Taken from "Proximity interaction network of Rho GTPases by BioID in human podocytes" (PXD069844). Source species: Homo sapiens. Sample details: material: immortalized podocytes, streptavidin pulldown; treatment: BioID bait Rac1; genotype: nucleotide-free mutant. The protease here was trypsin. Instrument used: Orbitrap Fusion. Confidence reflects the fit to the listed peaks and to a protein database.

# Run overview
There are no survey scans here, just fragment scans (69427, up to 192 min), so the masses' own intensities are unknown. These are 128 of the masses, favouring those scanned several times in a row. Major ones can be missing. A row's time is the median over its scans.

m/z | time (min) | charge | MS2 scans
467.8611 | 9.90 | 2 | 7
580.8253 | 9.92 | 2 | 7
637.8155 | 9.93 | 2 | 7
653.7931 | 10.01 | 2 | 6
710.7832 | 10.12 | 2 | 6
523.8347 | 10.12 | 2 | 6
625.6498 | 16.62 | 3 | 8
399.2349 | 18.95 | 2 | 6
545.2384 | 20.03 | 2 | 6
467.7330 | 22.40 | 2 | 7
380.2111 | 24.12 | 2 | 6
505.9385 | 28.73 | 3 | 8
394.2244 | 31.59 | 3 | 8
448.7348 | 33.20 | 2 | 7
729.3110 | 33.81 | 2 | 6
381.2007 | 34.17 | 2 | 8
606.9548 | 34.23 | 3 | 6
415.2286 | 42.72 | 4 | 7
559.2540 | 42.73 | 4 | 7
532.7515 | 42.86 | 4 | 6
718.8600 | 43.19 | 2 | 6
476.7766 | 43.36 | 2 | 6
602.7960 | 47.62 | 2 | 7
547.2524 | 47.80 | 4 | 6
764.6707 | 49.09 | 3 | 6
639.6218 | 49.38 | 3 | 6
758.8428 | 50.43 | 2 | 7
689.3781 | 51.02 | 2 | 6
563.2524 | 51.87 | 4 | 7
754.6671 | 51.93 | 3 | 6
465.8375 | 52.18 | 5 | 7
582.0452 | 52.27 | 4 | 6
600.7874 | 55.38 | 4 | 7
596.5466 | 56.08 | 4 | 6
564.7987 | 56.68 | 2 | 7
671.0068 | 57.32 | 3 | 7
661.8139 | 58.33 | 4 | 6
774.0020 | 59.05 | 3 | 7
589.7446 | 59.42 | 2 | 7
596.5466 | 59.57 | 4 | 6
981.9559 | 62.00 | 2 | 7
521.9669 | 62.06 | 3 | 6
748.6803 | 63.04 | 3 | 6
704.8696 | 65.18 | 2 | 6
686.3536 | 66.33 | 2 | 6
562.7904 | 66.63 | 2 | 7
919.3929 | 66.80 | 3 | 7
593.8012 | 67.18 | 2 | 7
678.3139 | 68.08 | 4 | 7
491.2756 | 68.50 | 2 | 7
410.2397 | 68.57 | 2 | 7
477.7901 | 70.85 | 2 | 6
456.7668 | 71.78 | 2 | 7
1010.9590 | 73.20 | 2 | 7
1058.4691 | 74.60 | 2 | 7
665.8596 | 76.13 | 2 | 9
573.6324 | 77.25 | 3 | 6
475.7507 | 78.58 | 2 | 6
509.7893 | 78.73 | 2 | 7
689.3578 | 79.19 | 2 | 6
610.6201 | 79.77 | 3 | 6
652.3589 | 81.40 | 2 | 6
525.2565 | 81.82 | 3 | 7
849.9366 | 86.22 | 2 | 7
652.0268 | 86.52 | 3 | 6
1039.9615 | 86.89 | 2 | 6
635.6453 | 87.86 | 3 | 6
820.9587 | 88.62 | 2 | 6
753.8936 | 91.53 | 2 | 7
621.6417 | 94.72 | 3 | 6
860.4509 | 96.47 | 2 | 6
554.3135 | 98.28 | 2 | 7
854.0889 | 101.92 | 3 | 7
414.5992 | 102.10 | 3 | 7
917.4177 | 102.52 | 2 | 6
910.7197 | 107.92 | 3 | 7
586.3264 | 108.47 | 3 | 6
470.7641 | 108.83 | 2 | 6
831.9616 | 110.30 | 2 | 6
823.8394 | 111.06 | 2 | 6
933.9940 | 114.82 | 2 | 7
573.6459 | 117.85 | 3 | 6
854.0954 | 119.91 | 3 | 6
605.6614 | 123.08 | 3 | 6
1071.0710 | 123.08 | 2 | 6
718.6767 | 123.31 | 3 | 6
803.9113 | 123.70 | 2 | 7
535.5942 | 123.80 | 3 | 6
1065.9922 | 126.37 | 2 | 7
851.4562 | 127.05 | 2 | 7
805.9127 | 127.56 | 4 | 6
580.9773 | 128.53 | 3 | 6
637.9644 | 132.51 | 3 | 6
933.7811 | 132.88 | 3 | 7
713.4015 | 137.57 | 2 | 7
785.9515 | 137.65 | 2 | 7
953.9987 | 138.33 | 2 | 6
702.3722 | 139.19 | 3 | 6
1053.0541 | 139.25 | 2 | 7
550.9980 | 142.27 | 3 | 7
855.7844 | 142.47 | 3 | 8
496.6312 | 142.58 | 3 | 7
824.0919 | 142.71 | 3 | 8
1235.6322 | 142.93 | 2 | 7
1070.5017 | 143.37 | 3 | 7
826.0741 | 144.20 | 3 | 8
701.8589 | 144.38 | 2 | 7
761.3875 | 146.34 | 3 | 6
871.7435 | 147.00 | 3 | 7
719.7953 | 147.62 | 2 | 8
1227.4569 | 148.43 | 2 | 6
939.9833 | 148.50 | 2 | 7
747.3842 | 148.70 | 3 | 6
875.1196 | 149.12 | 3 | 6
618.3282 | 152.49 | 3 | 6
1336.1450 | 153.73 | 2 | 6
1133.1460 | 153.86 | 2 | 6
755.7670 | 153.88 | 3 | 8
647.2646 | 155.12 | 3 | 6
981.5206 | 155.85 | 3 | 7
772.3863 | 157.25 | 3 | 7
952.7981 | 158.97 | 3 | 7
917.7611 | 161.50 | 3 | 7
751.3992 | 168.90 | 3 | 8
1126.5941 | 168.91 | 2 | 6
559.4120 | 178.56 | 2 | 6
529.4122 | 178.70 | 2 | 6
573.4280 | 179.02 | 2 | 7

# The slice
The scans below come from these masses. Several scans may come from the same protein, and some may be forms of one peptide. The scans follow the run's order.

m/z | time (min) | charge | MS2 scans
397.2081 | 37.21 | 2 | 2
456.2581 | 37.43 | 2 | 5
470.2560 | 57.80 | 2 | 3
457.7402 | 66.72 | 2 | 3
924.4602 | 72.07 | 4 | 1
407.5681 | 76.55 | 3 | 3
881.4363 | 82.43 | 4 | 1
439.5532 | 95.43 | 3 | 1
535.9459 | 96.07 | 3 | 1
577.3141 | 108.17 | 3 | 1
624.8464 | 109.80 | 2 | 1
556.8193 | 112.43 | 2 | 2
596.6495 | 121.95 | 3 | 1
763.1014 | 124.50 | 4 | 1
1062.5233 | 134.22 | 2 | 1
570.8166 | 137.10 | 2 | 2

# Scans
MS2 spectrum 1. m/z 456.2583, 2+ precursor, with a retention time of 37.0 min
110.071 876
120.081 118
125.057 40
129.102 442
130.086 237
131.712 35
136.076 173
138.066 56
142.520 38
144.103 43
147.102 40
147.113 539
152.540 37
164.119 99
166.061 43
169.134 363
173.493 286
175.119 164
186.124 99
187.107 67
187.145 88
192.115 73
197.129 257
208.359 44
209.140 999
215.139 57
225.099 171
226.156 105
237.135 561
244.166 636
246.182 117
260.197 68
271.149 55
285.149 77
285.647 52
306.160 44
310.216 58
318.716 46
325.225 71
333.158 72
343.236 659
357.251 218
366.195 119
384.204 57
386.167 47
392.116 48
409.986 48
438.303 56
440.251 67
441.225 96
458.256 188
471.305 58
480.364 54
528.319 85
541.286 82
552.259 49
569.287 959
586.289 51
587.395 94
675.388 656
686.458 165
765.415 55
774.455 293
Matched peaks:
mz,ion
147.11,y1 +K
246.18,y2 +V
343.24,y3 +P
528.32,y5 +GQ
675.39,y6 +F
774.46,y7 +V
237.14,b2 +HV
384.20,b3 +F
441.23,b4 +G
569.29,b5 +Q
285.15,b5++
765.42,b7 +PV
129.10,y1-H2O
130.09,y1-NH3
325.23,y3-H2O
366.20,b3-H2O
552.26,b5-NH3
209.14,a2
169.13,internal-PV-CO
197.13,internal-PV
333.16,internal-FGQ
110.07,immonium H
120.08,immonium F
Top candidate: HVFGQPVK
Assignment confidence: 0.99
Source protein: Coronin-1B (CORO1B, Q9BR76)

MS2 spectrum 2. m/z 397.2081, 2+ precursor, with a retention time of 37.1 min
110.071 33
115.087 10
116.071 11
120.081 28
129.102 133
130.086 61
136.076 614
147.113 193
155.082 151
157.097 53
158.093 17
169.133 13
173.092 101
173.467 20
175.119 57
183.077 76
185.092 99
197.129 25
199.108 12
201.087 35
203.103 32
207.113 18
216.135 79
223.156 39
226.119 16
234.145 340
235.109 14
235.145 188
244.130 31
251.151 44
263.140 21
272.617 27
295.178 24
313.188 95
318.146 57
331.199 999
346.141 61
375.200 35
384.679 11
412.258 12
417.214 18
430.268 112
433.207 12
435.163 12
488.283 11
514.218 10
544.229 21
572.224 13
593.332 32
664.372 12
Matched peaks:
mz,ion
147.11,y1 +K
234.15,y2 +S
331.20,y3 +P
430.27,y4 +V
593.33,y5 +Y
664.37,y6 +A
201.09,b2 +EA
129.10,y1-H2O
130.09,y1-NH3
216.14,y2-H2O
313.19,y3-H2O
412.26,y4-H2O
183.08,b2-H2O
346.14,b3-H2O
173.09,a2
157.10,internal-PS-CO
169.13,internal-VP-CO
185.09,internal-PS
197.13,internal-VP
207.11,internal-AY-CO
235.11,internal-AY
235.15,internal-YV-CO
263.14,internal-YV
136.08,immonium Y
Top candidate: EAYVPSK
Assignment confidence: 0.99
Source protein: Coronin-1B (CORO1B, Q9BR76)

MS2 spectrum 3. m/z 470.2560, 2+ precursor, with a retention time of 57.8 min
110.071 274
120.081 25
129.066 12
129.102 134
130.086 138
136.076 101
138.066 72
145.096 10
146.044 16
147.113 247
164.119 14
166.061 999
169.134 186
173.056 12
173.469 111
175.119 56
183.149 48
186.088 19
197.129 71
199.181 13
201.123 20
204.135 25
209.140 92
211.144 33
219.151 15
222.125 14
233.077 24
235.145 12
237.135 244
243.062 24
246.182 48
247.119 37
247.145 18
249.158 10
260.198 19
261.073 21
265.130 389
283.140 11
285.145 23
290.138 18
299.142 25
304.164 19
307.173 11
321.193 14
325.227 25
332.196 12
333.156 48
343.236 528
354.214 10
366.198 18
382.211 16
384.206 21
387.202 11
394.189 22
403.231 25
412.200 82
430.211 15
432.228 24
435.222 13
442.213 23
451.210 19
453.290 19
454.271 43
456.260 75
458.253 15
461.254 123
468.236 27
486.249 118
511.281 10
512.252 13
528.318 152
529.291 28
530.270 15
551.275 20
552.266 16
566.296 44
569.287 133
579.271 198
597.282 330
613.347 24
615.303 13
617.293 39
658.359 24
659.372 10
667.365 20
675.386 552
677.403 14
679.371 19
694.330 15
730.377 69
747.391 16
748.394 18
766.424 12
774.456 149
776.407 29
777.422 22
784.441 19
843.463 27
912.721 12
Compared with scan 1, this peptide measures about 28.00 Da heavier. Shared peaks include scan 1's y1, y2, y3, y5, y6 and y7. Moved by the same mass, divided by the ion's charge: that scan's b2 to 265.13, b3 to 412.20, b5 to 597.28, b5++ to 299.14.
Matched peaks:
mz,ion
147.11,y1 +K
246.18,y2 +V
343.24,y3 +P
528.32,y5 +GQ
675.39,y6 +F
774.46,y7 +V
166.06,b1 +(+27.99)-H
265.13,b2 +V
412.20,b3 +F
597.28,b5 +GQ
299.14,b5++
694.33,b6 +P
129.10,y1-H2O
130.09,y1-NH3
325.23,y3-H2O
454.27,y4-NH3
511.28,y5-NH3
658.36,y6-NH3
247.12,b2-H2O
394.19,b3-H2O
451.21,b4-H2O
579.27,b5-H2O
290.14,b5-H2O++
138.07,a1
237.14,a2
384.21,a3
569.29,a5
461.25,prec-H2O++
169.13,internal-PV-CO
186.09,internal-GQ
197.13,internal-PV
219.15,internal-VF-CO
247.15,internal-VF
283.14,internal-GQP
333.16,internal-FGQ
382.21,internal-GQPV
430.21,internal-FGQP
432.23,internal-VFGQ
110.07,immonium H
120.08,immonium F
Top candidate: (+27.99)-HVFGQPVK
Assignment confidence: 0.90
Source protein: Coronin-1B (CORO1B, Q9BR76)

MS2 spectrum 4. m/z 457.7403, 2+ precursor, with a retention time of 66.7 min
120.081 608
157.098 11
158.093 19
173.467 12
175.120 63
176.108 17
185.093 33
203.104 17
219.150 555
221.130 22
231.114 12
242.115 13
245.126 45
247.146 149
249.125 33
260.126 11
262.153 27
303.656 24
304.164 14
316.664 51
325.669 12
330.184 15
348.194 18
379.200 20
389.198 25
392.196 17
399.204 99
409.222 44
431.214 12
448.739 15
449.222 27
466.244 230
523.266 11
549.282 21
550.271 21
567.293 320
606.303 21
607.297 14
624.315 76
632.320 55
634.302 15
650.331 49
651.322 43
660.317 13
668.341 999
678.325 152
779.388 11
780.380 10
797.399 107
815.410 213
Matched peaks:
mz,ion
175.12,y1 +R
262.15,y2 +S
409.22,y3 +F
466.24,y4 +G
567.29,y5 +T
668.34,y6 +T
815.41,y7 +F
247.15,b2 +VF
348.19,b3 +T
158.09,y1-NH3
245.13,y2-NH3
392.20,y3-NH3
549.28,y5-H2O
550.27,y5-NH3
650.33,y6-H2O
325.67,y6-H2O++
797.40,y7-H2O
399.20,y7-H2O++
330.18,b3-H2O
219.15,a2
448.74,prec-H2O++
185.09,internal-TT-H2O
203.10,internal-TT
221.13,internal-FT-CO
231.11,internal-FT-H2O
242.12,internal-TTG-H2O
249.13,internal-FT
260.13,internal-TTG
120.08,immonium F
Top candidate: VFTTGFSR
Assignment confidence: 0.99
Source protein: Coronin-1B (CORO1B, Q9BR76) (or a close relative)

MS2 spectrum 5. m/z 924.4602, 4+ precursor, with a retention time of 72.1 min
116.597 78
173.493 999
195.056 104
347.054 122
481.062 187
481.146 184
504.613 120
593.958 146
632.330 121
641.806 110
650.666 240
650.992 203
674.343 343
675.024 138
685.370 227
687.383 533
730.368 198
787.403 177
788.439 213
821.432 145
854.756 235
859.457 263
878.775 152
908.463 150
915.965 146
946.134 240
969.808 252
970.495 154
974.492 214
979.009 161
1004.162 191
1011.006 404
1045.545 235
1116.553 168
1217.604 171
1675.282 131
Matched peaks:
mz,ion
687.38,y7
788.44,y8 +T
859.46,y9 +A
974.49,y10 +D
1045.55,y11 +A
1116.55,y12 +A
1217.60,y13 +T
1004.16,y32+++
685.37,b6
593.96,b17+++
650.67,b19+++ +LG
1011.01,b20++ +A
674.34,b20+++
730.37,b22+++ +PA
946.13,b29+++
969.81,b30+++ +A
908.46,prec-CH4SO++++
Top candidate: RNVLSDSRPAM(+15.99)APGSSHLGAPASTTTAADATPSGSLAR
Assignment confidence: 0.90
Source protein: Coronin-1B (CORO1B, Q9BR76)

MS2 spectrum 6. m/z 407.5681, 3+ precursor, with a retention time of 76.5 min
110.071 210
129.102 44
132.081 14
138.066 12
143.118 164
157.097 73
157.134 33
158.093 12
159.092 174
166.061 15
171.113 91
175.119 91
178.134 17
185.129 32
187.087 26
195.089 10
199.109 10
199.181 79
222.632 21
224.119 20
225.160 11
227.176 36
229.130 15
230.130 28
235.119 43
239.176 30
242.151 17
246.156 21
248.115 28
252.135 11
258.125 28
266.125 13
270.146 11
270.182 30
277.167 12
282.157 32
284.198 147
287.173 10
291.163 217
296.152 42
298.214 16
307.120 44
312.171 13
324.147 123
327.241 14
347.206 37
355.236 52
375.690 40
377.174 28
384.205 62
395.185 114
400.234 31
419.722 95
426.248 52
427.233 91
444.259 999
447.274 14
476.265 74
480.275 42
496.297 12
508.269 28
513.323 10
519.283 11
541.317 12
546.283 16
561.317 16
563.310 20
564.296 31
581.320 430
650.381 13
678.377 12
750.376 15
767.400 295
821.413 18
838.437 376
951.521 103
Matched peaks:
mz,ion
175.12,y1 +R
246.16,y2 +A
347.21,y3 +T
444.26,y4 +P
222.63,y4++
581.32,y5 +H
291.16,y5++
767.40,y6 +W
384.21,y6++
838.44,y7 +A
419.72,y7++
951.52,y8 +I
476.27,y8++
561.32,y10++ +GI
157.10,b2 +VG
270.18,b3 +I
158.09,y1-NH3
229.13,y2-NH3
426.25,y4-H2O
427.23,y4-NH3
563.31,y5-H2O
564.30,y5-NH3
282.16,y5-H2O++
750.38,y6-NH3
375.69,y6-NH3++
821.41,y7-NH3
129.10,a2
143.12,internal-GI-CO
157.13,internal-IA-CO
171.11,internal-GI
185.13,internal-IA
199.11,internal-PT
199.18,internal-II-CO
227.18,internal-II
230.13,internal-AW-CO
235.12,internal-HP
252.14,internal-PTA-H2O
258.13,internal-AW
270.15,internal-PTA
284.20,internal-GII
296.15,internal-WH-CO
298.21,internal-IIA
324.15,internal-WH
355.24,internal-GIIA
395.19,internal-AWH
508.27,internal-IAWH
110.07,immonium H
159.09,immonium W
Top candidate: VGIIAWHPTAR
Assignment confidence: 0.99
Source protein: Coronin-1B (CORO1B, Q9BR76)

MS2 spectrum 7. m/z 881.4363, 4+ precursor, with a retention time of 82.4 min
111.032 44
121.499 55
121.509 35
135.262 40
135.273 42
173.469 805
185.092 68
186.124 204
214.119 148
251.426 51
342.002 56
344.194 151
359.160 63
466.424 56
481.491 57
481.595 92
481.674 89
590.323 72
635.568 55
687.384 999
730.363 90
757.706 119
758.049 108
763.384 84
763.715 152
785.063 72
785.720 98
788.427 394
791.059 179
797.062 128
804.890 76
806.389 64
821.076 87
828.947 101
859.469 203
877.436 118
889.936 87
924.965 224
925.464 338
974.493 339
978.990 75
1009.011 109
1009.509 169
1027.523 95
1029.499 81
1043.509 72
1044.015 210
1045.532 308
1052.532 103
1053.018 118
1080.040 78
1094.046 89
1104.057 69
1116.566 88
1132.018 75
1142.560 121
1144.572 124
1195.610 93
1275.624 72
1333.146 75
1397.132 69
Compared with scan 5, the neutral mass is about 172.10 Da lighter. The peaks in common include scan 5's y7, y8, y9, y10, y11 and y12. Shifted by that mass, divided by the ion's charge: that scan's b20++ to 924.97 (b19++ here).
Matched peaks:
mz,ion
590.32,y6
687.38,y7 +P
344.19,y7++
788.43,y8 +T
859.47,y9 +A
974.49,y10 +D
1045.53,y11 +A
1116.57,y12 +A
214.12,b2 +NV
1142.56,b11
924.97,b19++
1009.01,b21++ +PA
1052.53,b22++ +S
1027.52,y11-H2O
1043.51,b22-H2O++
1044.02,b22-NH3++
1094.05,b23-H2O++
1144.57,b24-H2O++
186.12,a2
185.09,internal-PS
359.16,internal-TAAD
925.46,b19++ isotope
1009.51,b21++ isotope
Top candidate: NVLSDSRPAMAPGSSHLGAPASTTTAADATPSGSLAR
Assignment confidence: 0.90
Source protein: Coronin-1B (CORO1B, Q9BR76)

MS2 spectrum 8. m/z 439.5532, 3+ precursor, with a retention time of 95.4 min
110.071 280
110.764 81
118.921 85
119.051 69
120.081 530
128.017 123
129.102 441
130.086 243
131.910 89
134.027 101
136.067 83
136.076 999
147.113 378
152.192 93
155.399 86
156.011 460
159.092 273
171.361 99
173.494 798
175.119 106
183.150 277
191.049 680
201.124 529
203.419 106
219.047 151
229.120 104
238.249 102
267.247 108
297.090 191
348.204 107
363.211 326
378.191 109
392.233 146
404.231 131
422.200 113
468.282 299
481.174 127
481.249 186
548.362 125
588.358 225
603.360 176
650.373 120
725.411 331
Matched peaks:
mz,ion
147.11,y1 +K
404.23,y3 +AW
588.36,y5 +LA
725.41,y6 +H
363.21,y6++
468.28,y8++ +PL
219.05,b2 +GC(+58.01)
129.10,y1-H2O
130.09,y1-NH3
191.05,a2
348.20,internal-PLH
110.07,immonium H
136.08,immonium Y
159.09,immonium W
Top candidate: GC(+58.01)YPLHLAAWK
Assignment confidence: 0.99
Source protein: Ankyrin repeat and SAM domain-containing protein 1A (ANKS1A, Q92625)

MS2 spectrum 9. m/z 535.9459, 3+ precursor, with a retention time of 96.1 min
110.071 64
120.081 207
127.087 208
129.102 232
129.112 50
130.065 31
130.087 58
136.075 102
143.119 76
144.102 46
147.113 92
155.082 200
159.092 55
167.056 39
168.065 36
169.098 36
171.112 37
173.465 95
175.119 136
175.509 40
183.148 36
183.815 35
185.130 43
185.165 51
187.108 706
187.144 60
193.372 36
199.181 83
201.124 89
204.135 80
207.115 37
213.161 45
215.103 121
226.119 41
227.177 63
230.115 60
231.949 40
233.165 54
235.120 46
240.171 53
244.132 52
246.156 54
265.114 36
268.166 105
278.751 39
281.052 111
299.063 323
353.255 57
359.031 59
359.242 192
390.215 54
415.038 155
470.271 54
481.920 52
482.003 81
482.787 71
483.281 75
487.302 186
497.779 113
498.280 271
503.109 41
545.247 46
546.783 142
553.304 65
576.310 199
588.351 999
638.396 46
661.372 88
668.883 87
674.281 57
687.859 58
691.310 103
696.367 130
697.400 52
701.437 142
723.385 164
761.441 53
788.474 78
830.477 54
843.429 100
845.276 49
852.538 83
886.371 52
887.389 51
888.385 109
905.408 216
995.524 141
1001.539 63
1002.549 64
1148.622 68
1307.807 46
Matched peaks:
mz,ion
175.12,y1 +R
246.16,y2 +A
359.24,y3 +L
487.30,y4 +Q
588.35,y5 +T
701.44,y6 +I
830.48,y7 +E
1001.54,y9 +GN
1148.62,y10 +F
696.37,y12++ +DK
215.10,b2 +DV
905.41,b8
470.27,y4-NH3
687.86,y12-NH3++
887.39,b8-H2O
888.39,b8-NH3
187.11,a2
120.08,immonium F
1002.55,y9 isotope
Top candidate: DVDKFGNEITQLAR
Assignment confidence: 0.99
Source protein: Nuclear protein localization protein 4 homolog (NPLOC4, Q8TAT6)

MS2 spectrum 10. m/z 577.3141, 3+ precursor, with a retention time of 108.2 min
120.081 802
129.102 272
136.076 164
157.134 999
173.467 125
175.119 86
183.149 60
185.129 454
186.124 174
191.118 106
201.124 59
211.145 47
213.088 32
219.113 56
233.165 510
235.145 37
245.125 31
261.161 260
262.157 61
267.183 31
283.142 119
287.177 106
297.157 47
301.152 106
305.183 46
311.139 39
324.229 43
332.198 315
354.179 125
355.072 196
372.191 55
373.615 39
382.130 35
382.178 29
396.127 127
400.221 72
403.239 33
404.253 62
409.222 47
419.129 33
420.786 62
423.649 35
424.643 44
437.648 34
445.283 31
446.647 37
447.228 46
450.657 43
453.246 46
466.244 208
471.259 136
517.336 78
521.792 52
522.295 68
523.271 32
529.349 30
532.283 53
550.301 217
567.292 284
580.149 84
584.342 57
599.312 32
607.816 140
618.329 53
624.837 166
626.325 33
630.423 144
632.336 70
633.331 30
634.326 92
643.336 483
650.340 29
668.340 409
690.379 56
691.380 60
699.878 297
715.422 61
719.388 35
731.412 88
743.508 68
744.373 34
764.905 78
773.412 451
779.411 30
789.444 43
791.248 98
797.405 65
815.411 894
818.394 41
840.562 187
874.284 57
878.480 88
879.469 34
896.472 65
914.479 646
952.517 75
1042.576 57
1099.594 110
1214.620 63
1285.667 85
Relative to scan 4, the neutral mass is about 815.45 Da heavier. The peaks in common include that scan's y1, y3, y4, y5, y6 and y7.
Matched peaks:
mz,ion
175.12,y1 +R
409.22,y3 +FS
466.24,y4 +G
567.29,y5 +T
668.34,y6 +T
815.41,y7 +F
914.48,y8 +V
1042.58,y9 +K
521.79,y9++
1099.59,y10 +G
550.30,y10++
1214.62,y11 +D
607.82,y11++
1285.67,y12 +A
643.34,y12++
699.88,y13++ +L
773.41,y14++ +F
185.13,b2 +AI
332.20,b3 +F
445.28,b4 +L
245.13,y2-NH3
797.41,y7-H2O
896.47,y8-H2O
634.33,y12-H2O++
764.91,y14-NH3++
400.22,b8-NH3++
157.13,a2
186.12,internal-GK
233.17,internal-IF-CO
261.16,internal-IF
301.15,internal-DGK
372.19,internal-ADGK
447.23,internal-FLAD
120.08,immonium F
Top candidate: AIFLADGKVFTTGFSR
Assignment confidence: 0.99
Source protein: Coronin-1B (CORO1B, Q9BR76)

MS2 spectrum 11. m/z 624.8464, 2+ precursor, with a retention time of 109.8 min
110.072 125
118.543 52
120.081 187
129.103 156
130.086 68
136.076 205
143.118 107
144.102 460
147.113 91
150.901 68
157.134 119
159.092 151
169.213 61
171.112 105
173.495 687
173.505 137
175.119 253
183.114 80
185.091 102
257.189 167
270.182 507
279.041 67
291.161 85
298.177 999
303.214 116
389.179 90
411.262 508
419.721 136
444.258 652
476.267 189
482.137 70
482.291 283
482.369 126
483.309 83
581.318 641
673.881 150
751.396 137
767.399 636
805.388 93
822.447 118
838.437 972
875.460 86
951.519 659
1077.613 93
Relative to scan 6, the neutral mass is about 28.00 Da heavier. Shared peaks include scan 6's y4, y5, y5++, y6, y7, y7++, y8 and y8++. Shifted by that mass: that scan's b2 to 185.09, b3 to 298.18.
Matched peaks:
mz,ion
175.12,y1 +R
444.26,y4 +PTA
581.32,y5 +H
291.16,y5++
767.40,y6 +W
838.44,y7 +A
419.72,y7++
951.52,y8 +I
476.27,y8++
185.09,b2 +(+27.99)-VG
298.18,b3 +I
411.26,b4 +I
270.18,a3
143.12,internal-GI-CO
171.11,internal-GI
110.07,immonium H
159.09,immonium W
Top candidate: (+27.99)-VGIIAWHPTAR
Assignment confidence: 0.90
Source protein: Coronin-1B (CORO1B, Q9BR76)

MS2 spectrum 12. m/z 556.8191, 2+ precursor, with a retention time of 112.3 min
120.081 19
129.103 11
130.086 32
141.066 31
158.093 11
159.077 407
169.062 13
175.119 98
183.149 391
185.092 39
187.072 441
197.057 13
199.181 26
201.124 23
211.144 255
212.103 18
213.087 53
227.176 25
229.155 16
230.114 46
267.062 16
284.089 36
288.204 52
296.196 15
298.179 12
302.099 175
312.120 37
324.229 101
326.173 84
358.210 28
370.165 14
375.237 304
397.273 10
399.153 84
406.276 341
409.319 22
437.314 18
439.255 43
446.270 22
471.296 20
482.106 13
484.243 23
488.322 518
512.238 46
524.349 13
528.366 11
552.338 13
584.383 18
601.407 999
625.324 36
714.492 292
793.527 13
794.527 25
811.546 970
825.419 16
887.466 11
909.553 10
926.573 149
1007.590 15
Matched peaks:
mz,ion
175.12,y1 +R
288.20,y2 +L
375.24,y3 +S
488.32,y4 +I
601.41,y5 +L
714.49,y6 +I
811.55,y7 +P
406.28,y7++
926.57,y8 +D
187.07,b2 +DA
302.10,b3 +D
399.15,b4 +P
512.24,b5 +I
625.32,b6 +L
158.09,y1-NH3
358.21,y3-NH3
471.30,y4-NH3
584.38,y5-NH3
793.53,y7-H2O
397.27,y7-H2O++
909.55,y8-NH3
169.06,b2-H2O
284.09,b3-H2O
159.08,a2
484.24,a5
183.15,internal-PI-CO
185.09,internal-DP-CO
199.18,internal-IL-CO
201.12,internal-IS
211.14,internal-PI
213.09,internal-DP
227.18,internal-IL
324.23,internal-PIL
326.17,internal-DPI
437.31,internal-PILI
439.26,internal-DPIL
524.35,internal-PILIS
Top candidate: DADPILISLR
Assignment confidence: 0.99
Source protein: Coronin-1B (CORO1B, Q9BR76)

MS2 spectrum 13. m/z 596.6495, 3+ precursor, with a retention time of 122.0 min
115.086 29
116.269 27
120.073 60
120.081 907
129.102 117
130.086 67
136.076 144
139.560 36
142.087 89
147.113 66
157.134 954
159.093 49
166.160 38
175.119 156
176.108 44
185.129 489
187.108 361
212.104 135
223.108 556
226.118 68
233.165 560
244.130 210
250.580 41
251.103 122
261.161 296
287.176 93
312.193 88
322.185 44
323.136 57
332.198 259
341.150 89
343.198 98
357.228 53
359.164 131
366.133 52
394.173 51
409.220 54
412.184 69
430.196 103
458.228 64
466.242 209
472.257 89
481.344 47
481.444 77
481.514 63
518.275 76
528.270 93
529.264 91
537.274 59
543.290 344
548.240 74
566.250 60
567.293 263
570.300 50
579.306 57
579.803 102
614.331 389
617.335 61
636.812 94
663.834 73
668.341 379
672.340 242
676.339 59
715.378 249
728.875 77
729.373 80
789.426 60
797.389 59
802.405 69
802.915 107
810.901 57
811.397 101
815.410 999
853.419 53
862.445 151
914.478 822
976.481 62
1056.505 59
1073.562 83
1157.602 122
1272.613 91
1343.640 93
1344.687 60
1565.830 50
Against scan 10, this peptide measures about 58.01 Da heavier. Recurring here: scan 10's b3, y1, y3, y4, y5, y6, y7 and y8. Shifted by that mass, divided by the ion's charge: scan 10's y10 to 1157.60, y10++ to 579.31, y11 to 1272.61, y11++ to 636.81, y12++ to 672.34.
Matched peaks:
mz,ion
175.12,y1 +R
409.22,y3 +FS
466.24,y4 +G
567.29,y5 +T
668.34,y6 +T
815.41,y7 +F
914.48,y8 +V
1157.60,y10 +GK(+58.01)
579.31,y10++
1272.61,y11 +D
636.81,y11++
1343.64,y12 +A
672.34,y12++
728.88,y13++ +L
802.41,y14++ +F
185.13,b2 +AI
332.20,b3 +F
797.39,y7-H2O
570.30,y10-H2O++
157.13,a2
233.17,internal-IF-CO
244.13,internal-GK(+58.01)
261.16,internal-IF
343.20,internal-GK(+58.01)V
430.20,internal-ADGK(+58.01)
458.23,internal-DGK(+58.01)V
120.08,immonium F
729.37,y13++ isotope
Top candidate: AIFLADGK(+58.01)VFTTGFSR
Assignment confidence: 0.75
Source protein: Coronin-1B (CORO1B, Q9BR76), if the peptide is right

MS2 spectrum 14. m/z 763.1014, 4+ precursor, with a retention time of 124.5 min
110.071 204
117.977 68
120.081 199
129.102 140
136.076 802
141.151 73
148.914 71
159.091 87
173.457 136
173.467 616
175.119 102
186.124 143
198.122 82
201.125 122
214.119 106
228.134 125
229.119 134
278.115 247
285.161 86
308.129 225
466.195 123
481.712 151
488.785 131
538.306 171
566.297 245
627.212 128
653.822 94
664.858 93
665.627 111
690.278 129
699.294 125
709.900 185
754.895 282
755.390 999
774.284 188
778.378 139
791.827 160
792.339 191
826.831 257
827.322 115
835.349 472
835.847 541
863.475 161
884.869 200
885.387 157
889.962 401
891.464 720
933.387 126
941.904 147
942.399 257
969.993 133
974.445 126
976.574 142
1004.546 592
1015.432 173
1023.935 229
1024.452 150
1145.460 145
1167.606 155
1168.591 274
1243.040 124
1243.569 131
Matched peaks:
mz,ion
308.13,y2 +C(+58.01)K
466.20,y4 +SA
627.21,y5 +C(+58.01)
774.28,y6 +F
1145.46,y10
791.83,y13++ +WNH
835.35,y14++ +S
884.87,y15++ +V
941.90,y16++ +N
229.12,b2 +LD
566.30,b5 +SLH
778.38,b7 +PD
891.46,b8 +L
1004.55,b9 +I
1167.61,b10 +Y
129.10,y1-H2O
690.28,y12-NH3++
826.83,y14-NH3++
933.39,y16-NH3++
201.13,a2
186.12,internal-NV-CO
214.12,internal-NV
278.12,internal-YN
110.07,immonium H
120.08,immonium F
136.08,immonium Y
159.09,immonium W
835.85,y14++ isotope
942.40,y16++ isotope
Top candidate: LDSLHPDLIYNVSWNHNGSLFC(+58.01)SAC(+58.01)K
Assignment confidence: 0.99
Source protein: Coronin-1B (CORO1B, Q9BR76)

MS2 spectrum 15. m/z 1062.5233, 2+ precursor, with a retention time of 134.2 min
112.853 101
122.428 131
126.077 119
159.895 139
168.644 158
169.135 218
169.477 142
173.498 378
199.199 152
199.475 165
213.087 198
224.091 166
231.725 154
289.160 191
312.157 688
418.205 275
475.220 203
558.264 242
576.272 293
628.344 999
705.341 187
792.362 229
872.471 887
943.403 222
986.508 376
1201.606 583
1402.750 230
Matched peaks:
mz,ion
289.16,y2 +NR
418.21,y3 +E
628.34,y5 +PI
872.47,y7 +PF
986.51,y8 +N
1201.61,y10 +SQ
213.09,b2 +DP
312.16,b3 +V
475.22,b4 +Y
576.27,b5 +T
558.26,b5-H2O
792.36,b7-H2O
Top candidate: DPVYTFSISQNPFPIENR
Assignment confidence: 0.99
Source protein: Nuclear protein localization protein 4 homolog (NPLOC4, Q8TAT6)

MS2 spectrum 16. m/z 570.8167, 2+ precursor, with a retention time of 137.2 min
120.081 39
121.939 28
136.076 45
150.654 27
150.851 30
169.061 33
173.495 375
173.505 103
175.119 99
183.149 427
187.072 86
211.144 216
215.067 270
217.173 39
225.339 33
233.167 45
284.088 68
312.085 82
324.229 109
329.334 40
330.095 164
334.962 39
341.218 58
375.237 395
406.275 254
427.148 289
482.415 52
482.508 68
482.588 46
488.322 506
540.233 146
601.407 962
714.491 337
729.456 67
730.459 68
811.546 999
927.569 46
Against scan 12, the neutral mass is about 28.00 Da heavier. Recurring here: scan 12's y1, y3, y4, y5, y6, y7 and y7++. Moved by the same mass: that scan's b2 to 215.07, b3 to 330.10, b4 to 427.15, b5 to 540.23.
Matched peaks:
mz,ion
175.12,y1 +R
375.24,y3 +SL
488.32,y4 +I
601.41,y5 +L
714.49,y6 +I
811.55,y7 +P
406.28,y7++
215.07,b2 +(+27.99)-DA
330.10,b3 +D
427.15,b4 +P
540.23,b5 +I
312.09,b3-H2O
187.07,a2
183.15,internal-PI-CO
211.14,internal-PI
324.23,internal-PIL
Top candidate: (+27.99)-DADPILISLR
Assignment confidence: 0.85
Source protein: Coronin-1B (CORO1B, Q9BR76)

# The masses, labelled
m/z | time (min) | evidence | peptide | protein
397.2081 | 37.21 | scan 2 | EAYVPSK | CORO1B
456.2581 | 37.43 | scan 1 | HVFGQPVK | CORO1B
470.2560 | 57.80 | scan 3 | (+27.99)-HVFGQPVK | CORO1B
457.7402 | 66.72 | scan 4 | VFTTGFSR | CORO1B (or a close relative)
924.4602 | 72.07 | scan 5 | RNVLSDSRPAM(+15.99)APGSSHLGAPASTTTAADATPSGSLAR | CORO1B
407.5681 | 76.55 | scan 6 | VGIIAWHPTAR | CORO1B
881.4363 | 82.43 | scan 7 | NVLSDSRPAMAPGSSHLGAPASTTTAADATPSGSLAR | CORO1B
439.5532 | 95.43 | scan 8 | GC(+58.01)YPLHLAAWK | ANKS1A
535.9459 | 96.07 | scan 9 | DVDKFGNEITQLAR | NPLOC4
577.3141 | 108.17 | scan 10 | AIFLADGKVFTTGFSR | CORO1B
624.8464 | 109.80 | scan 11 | (+27.99)-VGIIAWHPTAR | CORO1B
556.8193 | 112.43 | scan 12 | DADPILISLR | CORO1B
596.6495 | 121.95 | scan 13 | AIFLADGK(+58.01)VFTTGFSR (uncertain) | CORO1B, if the peptide is right
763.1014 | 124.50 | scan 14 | LDSLHPDLIYNVSWNHNGSLFC(+58.01)SAC(+58.01)K | CORO1B
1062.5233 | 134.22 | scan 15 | DPVYTFSISQNPFPIENR | NPLOC4
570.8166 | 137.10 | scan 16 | (+27.99)-DADPILISLR | CORO1B

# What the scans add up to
- Scans 1, 2, 3, 4, 5, 6, 7, 10, 11, 12, 14 and 16: 9 peptides of Coronin-1B (CORO1B, Q9BR76). These scans cover residues 14-21, 135-145, 171-196, 226-241, 384-400 and 409-446 of its 489 residues. 1 of the peptides could also come from a close relative. Scan 13 may belong here too.
- Scans 9 and 15: 2 peptides of Nuclear protein localization protein 4 homolog (NPLOC4, Q8TAT6). These scans cover residues 428-441 and 459-476 of its 608 residues.